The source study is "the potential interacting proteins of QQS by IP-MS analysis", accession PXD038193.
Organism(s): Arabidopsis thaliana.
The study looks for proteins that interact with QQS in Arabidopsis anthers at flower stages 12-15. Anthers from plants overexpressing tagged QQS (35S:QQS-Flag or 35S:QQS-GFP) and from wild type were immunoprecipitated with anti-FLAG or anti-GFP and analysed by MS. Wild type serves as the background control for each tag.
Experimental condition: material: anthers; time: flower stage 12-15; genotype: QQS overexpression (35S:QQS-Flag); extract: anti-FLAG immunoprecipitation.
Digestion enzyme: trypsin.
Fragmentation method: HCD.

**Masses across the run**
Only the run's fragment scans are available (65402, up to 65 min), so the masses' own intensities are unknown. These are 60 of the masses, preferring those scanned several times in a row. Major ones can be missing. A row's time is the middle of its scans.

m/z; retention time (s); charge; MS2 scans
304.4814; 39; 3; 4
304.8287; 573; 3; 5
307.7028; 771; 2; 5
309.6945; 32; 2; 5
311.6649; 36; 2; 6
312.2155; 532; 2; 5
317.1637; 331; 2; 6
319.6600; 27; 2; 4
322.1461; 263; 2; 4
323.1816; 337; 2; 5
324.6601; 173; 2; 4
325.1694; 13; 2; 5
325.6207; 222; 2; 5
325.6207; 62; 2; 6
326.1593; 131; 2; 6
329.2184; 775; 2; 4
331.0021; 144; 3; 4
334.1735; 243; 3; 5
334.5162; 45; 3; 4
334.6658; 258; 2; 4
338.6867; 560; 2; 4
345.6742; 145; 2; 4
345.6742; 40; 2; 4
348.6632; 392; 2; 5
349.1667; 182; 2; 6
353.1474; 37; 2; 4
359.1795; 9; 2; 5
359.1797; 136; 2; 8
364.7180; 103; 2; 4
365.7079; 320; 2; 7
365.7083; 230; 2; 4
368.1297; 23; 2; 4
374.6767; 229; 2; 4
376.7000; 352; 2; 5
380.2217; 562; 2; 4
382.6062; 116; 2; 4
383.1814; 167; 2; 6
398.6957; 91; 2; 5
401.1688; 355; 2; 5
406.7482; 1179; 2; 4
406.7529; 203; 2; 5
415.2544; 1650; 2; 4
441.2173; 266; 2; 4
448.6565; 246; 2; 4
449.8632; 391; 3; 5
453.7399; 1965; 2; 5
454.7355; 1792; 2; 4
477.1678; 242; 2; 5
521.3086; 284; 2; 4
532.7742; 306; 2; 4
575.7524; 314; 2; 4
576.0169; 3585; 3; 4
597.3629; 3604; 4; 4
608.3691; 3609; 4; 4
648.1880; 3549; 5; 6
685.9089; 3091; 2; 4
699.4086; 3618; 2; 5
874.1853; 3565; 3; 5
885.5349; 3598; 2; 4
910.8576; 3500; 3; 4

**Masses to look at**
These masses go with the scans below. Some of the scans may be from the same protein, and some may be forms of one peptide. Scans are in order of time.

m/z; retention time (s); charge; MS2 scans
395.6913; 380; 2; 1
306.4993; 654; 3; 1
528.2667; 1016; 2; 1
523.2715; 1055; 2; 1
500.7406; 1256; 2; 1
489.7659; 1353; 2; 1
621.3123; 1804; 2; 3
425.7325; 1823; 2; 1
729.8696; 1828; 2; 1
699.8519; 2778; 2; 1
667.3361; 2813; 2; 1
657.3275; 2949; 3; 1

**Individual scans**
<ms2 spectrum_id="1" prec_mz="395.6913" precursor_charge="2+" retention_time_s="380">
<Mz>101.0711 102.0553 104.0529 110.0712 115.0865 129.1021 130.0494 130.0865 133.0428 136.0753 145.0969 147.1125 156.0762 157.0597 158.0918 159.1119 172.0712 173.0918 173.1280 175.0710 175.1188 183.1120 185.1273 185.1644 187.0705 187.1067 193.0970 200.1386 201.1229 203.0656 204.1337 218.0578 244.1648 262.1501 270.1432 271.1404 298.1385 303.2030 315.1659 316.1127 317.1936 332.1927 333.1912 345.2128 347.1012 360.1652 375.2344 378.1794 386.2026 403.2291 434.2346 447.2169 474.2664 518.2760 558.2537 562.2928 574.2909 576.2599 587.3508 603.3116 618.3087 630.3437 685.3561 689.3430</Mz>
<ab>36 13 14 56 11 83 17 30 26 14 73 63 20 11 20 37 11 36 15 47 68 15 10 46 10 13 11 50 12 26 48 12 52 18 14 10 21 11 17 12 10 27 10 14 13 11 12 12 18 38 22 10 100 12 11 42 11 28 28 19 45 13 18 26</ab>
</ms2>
Annotated peaks:
* 147.1125 = y1
* 244.1648 = y2
* 345.2128 = y3
* 630.3437 = y6
* 218.0578 = b2
* 347.1012 = b3
* 129.1021 = y1-H2O
* 130.0865 = y1-NH3
* 133.0428 = a1
* 102.0553 = imm. E
Ranking:
#1 C[Carbamidomethyl]GEVTPK (prob. 90%)

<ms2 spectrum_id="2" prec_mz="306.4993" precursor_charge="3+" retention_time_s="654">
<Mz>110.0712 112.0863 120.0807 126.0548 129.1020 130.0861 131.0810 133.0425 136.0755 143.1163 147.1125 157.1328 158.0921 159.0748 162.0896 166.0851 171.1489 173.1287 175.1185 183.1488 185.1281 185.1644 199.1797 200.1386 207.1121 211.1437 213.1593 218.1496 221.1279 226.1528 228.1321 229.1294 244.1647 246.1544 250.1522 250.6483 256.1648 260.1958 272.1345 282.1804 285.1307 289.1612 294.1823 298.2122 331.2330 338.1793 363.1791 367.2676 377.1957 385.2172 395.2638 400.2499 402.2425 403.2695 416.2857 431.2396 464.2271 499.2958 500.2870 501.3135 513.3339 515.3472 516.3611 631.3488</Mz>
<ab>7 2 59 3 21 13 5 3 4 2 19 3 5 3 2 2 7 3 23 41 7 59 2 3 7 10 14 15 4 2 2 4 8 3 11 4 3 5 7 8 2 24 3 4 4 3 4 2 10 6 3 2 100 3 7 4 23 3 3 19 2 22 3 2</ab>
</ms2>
Annotated peaks:
* 147.1125 = y1
* 294.1823 = y2
* 431.2396 = y3
* 631.3488 = y5
* 129.1020 = y1-H2O
* 130.0861 = y1-NH3
* 110.0712 = imm. H
* 120.0807 = imm. F
Ranking:
#1 QSASIHFK (prob. 95%)

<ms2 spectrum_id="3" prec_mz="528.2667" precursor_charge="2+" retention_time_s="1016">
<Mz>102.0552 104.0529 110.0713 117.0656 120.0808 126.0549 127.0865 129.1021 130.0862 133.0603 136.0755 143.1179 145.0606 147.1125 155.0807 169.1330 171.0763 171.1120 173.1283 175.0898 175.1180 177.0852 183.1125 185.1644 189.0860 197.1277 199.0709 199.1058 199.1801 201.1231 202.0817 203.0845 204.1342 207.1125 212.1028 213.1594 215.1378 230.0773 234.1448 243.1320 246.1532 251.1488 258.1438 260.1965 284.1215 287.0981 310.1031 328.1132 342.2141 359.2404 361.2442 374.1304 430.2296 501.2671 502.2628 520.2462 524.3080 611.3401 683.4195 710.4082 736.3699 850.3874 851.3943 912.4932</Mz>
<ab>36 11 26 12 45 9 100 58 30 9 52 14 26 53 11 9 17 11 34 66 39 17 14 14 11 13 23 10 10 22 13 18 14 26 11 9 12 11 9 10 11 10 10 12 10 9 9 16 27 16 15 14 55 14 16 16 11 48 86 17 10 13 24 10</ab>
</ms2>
Annotated peaks:
* 147.1125 = y1
* 260.1965 = y2
* 361.2442 = y3
* 524.3080 = y4
* 611.3401 = y5
* 710.4082 = y6
* 129.1021 = y1-H2O
* 130.0862 = y1-NH3
* 199.0709 = b2-H2O
* 328.1132 = b3-H2O
* 102.0552 = a1
* 189.0860 = a2
* 136.0755 = imm. Y
Ranking:
#1 ESEVSYTIK (prob. 99%)

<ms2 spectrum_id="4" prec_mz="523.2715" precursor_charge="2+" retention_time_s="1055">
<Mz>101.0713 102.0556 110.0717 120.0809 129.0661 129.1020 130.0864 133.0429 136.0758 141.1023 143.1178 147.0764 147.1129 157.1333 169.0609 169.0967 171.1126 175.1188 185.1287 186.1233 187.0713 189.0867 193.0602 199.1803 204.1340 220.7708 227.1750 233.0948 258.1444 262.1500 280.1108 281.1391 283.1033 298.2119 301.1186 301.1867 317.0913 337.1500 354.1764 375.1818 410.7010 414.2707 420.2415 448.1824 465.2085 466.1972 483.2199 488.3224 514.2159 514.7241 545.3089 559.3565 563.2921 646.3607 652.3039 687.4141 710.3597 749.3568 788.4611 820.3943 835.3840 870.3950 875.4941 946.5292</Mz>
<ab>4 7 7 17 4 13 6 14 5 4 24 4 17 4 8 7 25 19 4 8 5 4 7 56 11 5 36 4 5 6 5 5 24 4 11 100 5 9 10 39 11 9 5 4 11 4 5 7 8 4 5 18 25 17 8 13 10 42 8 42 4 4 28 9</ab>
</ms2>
Annotated peaks:
* 147.1129 = y1
* 204.1340 = y2
* 301.1867 = y3
* 414.2707 = y4
* 545.3089 = y5
* 646.3607 = y6
* 187.0713 = b2
* 129.1020 = y1-H2O
* 130.0864 = y1-NH3
* 186.1233 = y2-H2O
* 169.0609 = b2-H2O
* 283.1033 = b3-H2O
* 483.2199 = b5-H2O
* 102.0556 = a1
Ranking:
#1 EGNVTMIPGK (prob. 99%)

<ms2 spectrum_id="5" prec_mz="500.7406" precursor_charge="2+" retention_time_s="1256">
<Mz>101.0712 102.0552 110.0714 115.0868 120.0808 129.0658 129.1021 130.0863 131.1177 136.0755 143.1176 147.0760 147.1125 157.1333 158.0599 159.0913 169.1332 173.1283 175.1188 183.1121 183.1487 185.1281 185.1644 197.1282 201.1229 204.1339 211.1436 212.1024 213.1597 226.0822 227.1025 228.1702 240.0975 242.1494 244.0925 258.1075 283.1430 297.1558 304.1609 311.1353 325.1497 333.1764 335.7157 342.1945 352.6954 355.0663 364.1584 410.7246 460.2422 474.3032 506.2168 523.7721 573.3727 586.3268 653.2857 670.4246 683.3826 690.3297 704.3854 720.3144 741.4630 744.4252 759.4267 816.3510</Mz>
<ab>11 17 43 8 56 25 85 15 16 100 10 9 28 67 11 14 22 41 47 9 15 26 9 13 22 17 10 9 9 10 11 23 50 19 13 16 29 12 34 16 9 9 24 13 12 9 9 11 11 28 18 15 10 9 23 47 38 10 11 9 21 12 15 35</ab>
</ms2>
Annotated peaks:
* 175.1188 = y1
* 304.1609 = y2
* 506.2168 = y4
* 653.2857 = y5
* 816.3510 = y6
* 185.1281 = b2
* 157.1333 = a2
* 102.0552 = imm. E
* 120.0808 = imm. F
* 136.0755 = imm. Y
Ranking:
#1 AIYFSDER (prob. 95%)

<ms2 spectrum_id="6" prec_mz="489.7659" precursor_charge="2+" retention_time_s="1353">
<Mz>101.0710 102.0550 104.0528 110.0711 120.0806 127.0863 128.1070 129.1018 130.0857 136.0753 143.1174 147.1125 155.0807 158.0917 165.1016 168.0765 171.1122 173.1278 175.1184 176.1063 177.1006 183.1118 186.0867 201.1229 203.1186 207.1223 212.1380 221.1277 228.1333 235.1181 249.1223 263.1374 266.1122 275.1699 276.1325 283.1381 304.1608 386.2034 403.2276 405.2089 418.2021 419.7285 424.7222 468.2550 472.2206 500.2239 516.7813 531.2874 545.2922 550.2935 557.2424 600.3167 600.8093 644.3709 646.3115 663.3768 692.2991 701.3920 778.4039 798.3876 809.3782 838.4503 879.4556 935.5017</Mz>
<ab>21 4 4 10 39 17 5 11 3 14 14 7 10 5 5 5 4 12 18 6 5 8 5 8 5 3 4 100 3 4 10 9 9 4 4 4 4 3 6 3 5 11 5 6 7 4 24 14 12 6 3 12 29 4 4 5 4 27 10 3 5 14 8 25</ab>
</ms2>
Annotated peaks:
* 147.1125 = y1
* 275.1699 = y3
* 403.2276 = y4
* 550.2935 = y5
* 663.3768 = y6
* 778.4039 = y7
* 879.4556 = y8
* 201.1229 = b2
* 129.1018 = y1-H2O
* 130.0857 = y1-NH3
* 386.2034 = y4-NH3
* 183.1118 = b2-H2O
* 173.1278 = a2
* 101.0710 = imm. Q
* 120.0806 = imm. F
Ranking:
#1 VTDLFQGAK (prob. 98%)

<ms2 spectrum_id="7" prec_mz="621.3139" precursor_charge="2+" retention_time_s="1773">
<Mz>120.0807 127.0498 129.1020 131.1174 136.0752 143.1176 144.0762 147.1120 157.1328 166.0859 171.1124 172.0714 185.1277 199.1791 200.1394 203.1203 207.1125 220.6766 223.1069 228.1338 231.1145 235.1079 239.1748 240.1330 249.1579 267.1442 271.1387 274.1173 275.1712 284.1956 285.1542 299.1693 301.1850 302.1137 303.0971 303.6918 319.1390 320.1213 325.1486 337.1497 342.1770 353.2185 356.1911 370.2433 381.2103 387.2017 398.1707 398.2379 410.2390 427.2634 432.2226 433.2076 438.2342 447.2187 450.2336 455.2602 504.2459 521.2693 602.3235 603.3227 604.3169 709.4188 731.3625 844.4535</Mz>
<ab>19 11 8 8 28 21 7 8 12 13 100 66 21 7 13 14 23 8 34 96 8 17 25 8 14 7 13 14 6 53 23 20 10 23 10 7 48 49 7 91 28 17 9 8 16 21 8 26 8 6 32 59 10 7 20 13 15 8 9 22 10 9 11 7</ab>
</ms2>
Annotated peaks: no ion series assigned
Ranking: not identified

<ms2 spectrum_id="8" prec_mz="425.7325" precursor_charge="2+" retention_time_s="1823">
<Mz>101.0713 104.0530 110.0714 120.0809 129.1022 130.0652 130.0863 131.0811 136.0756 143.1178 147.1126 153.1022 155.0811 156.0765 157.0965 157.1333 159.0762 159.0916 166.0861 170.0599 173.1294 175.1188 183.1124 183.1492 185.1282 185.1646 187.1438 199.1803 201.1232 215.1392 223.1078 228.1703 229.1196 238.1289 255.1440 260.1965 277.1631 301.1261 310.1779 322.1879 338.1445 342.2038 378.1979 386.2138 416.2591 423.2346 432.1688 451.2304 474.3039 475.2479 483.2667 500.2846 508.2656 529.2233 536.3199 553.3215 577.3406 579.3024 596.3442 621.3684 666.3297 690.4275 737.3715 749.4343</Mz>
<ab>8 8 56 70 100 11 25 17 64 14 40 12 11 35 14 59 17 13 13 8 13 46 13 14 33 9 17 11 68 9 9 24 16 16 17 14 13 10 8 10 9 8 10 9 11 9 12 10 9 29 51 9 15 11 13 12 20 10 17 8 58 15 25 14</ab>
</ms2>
Annotated peaks:
* 175.1188 = y1
* 508.2656 = y3
* 579.3024 = y4
* 666.3297 = y5
* 737.3715 = y6
* 185.1282 = b2
* 157.1333 = a2
* 120.0809 = imm. F
* 159.0916 = imm. W
Ranking:
#1 LASAFWR (prob. 95%)

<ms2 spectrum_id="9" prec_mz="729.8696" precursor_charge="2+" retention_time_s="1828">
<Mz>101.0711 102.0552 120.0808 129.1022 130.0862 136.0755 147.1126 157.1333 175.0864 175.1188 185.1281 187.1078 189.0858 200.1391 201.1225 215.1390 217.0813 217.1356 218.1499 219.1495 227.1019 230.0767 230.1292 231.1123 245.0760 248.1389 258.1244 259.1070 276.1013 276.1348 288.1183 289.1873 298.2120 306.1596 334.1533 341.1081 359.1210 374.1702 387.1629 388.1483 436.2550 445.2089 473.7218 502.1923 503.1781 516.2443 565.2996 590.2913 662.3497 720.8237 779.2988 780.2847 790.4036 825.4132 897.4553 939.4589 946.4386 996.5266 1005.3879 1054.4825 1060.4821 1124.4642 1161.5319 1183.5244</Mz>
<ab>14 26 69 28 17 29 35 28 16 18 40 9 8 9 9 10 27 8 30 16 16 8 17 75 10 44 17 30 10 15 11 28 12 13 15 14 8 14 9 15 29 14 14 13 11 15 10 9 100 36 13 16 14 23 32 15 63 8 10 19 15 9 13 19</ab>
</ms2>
Annotated peaks:
* 175.1188 = y1
* 946.4386 = y8
* 473.7218 = y8++
* 1060.4821 = y9
* 1161.5319 = y10
* 185.1281 = b2
* 298.2120 = b3
* 157.1333 = a2
* 102.0552 = imm. E
Ranking:
#1 AILTNPANESSWR (prob. 90%)
Probably mixed in: QFEDNYPEFAAK, charge 2, m/z 729.83; its peaks: y1 147.1126, y2 218.1499, b2 276.1348, y3 289.1873, y4 436.2550, y5 565.2996, y6 662.3497, y7 825.4132, y8 939.4589, y9 1054.4825, y10 1183.5244

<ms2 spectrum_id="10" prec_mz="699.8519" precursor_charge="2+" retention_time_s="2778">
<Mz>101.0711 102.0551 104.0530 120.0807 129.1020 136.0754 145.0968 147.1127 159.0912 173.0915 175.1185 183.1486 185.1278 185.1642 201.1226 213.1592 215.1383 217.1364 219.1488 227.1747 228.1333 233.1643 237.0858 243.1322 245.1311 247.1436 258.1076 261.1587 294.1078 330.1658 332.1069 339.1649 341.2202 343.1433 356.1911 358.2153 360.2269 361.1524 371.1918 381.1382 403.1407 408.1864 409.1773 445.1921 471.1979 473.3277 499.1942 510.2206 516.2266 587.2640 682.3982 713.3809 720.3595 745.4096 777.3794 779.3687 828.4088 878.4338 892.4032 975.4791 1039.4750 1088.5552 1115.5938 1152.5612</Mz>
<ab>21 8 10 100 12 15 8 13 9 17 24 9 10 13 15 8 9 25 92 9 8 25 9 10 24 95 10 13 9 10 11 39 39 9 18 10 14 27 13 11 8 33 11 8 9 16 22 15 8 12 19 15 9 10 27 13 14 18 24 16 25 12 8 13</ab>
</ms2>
Annotated peaks:
* 147.1127 = y1
* 409.1773 = y3
* 510.2206 = y4
* 720.3595 = y6
* 777.3794 = y7
* 892.4032 = y8
* 1039.4750 = y9
* 1152.5612 = y10
* 247.1436 = b2
* 360.2269 = b3
* 129.1020 = y1-H2O
* 713.3809 = y7-CH4SO
* 828.4088 = y8-CH4SO
* 975.4791 = y9-CH4SO
* 1088.5552 = y10-CH4SO
* 219.1488 = a2
* 104.0530 = imm. M
* 120.0807 = imm. F
Ranking:
#1 FVIFDGPITM[Oxidation]DK (prob. 99%)

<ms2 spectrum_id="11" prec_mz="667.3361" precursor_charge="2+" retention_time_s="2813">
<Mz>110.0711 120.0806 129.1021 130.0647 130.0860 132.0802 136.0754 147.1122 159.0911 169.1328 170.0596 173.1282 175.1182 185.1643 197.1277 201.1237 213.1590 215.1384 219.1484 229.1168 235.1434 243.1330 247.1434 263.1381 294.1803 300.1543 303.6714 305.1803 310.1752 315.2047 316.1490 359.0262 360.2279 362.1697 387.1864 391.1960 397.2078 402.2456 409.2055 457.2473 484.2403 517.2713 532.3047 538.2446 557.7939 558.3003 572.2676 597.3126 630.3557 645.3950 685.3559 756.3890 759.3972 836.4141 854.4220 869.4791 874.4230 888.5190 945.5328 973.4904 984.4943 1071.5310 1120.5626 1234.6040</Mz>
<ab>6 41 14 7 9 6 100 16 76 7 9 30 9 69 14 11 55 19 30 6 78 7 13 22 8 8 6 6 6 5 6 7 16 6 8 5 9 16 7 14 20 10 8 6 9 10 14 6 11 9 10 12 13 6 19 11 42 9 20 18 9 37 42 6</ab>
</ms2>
Annotated peaks:
* 147.1122 = y1
* 294.1803 = y2
* 457.2473 = y3
* 572.2676 = y4
* 685.3559 = y5
* 756.3890 = y6
* 869.4791 = y7
* 984.4943 = y8
* 1071.5310 = y9
* 1234.6040 = y10
* 263.1381 = b2
* 129.1021 = y1-H2O
* 130.0860 = y1-NH3
* 484.2403 = y8-NH3++
* 235.1434 = a2
* 300.1543 = internal DLA
* 316.1490 = internal SDL
* 387.1864 = internal SDLA
* 120.0806 = imm. F
* 136.0754 = imm. Y
Ranking:
#1 VYSDLAIDYFK (prob. 99%)

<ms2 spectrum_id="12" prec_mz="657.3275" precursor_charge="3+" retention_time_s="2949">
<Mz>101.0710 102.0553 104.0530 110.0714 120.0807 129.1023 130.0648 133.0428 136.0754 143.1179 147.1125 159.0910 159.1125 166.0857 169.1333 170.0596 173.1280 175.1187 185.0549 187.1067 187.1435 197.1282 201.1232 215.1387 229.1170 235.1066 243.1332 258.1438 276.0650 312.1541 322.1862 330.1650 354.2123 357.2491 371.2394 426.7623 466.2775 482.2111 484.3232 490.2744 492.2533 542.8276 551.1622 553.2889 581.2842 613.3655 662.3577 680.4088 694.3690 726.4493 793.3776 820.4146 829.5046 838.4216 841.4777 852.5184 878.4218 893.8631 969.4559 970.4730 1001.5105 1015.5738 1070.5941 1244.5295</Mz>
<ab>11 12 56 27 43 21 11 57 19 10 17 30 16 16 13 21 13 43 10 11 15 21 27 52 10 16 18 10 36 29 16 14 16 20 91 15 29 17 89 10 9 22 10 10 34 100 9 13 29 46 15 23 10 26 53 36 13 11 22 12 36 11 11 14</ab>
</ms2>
Annotated peaks:
* 175.1187 = y1
* 371.2394 = y3
* 484.3232 = y4
* 613.3655 = y5
* 726.4493 = y6
* 841.4777 = y7
* 1001.5105 = y8
* 322.1862 = b3
* 581.2842 = b5
* 694.3690 = b6
* 838.4216 = b8
* 969.4559 = b9
* 1244.5295 = b11
* 354.2123 = y3-NH3
* 492.2533 = y8-H2O++
* 820.4146 = b8-H2O
* 553.2889 = a5
* 169.1333 = internal PV-CO
* 173.1280 = internal IS-CO
* 197.1282 = internal PV
* 201.1232 = internal IS
* 215.1387 = internal LE-CO
* 229.1170 = internal DL
* 243.1332 = internal LE
* 258.1438 = internal ISG
* 276.0650 = internal C[Carbamidomethyl]D
* 102.0553 = imm. E
* 104.0530 = imm. M
* 110.0714 = imm. H
* 133.0428 = imm. C(cam)
Ranking:
#1 ALHC[Carbamidomethyl]VISGMC[Carbamidomethyl]DLELPVR (prob. 99%)

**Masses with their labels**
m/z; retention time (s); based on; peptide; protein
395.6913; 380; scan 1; C[Carbamidomethyl]GEVTPK; Uncharacterized protein AT4g32930 (O82636)
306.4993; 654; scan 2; QSASIHFK; At3g59020
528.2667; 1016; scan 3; ESEVSYTIK; FTA
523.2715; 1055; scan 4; EGNVTMIPGK; Uncharacterized protein AT4g32930 (O82636)
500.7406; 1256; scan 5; AIYFSDER; FTA
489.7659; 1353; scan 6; VTDLFQGAK; DIR6
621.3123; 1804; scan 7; unknown; -
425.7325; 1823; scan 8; LASAFWR; At3g59020
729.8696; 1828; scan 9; AILTNPANESSWR; FTA
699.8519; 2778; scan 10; FVIFDGPITM[Oxidation]DK; DIR6
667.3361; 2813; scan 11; VYSDLAIDYFK; PGRL1B
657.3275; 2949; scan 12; ALHC[Carbamidomethyl]VISGMC[Carbamidomethyl]DLELPVR; At3g59020

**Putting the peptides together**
- Scans 1 and 4: 2 peptides of Uncharacterized protein AT4g32930 (At4g32930, O82636). These scans cover residues 54-60 and 91-100 of its 181 residues.
- Scans 2, 8 and 12: 3 peptides of Importin beta-like SAD2 homolog (At3g59020, F4J738). These scans cover residues 57-64, 501-517 and 586-592 of its 1030 residues.
- Scans 3, 5 and 9: 3 peptides of Protein farnesyltransferase/geranylgeranyltransferase type-1 subunit alpha (FTA, Q9LX33). These scans cover residues 48-55 and 203-224 of its 326 residues.
- Scans 6 and 10: 2 peptides of Dirigent protein 6 (DIR6, Q9SUQ8). These scans cover residues 79-90 and 165-173 of its 187 residues.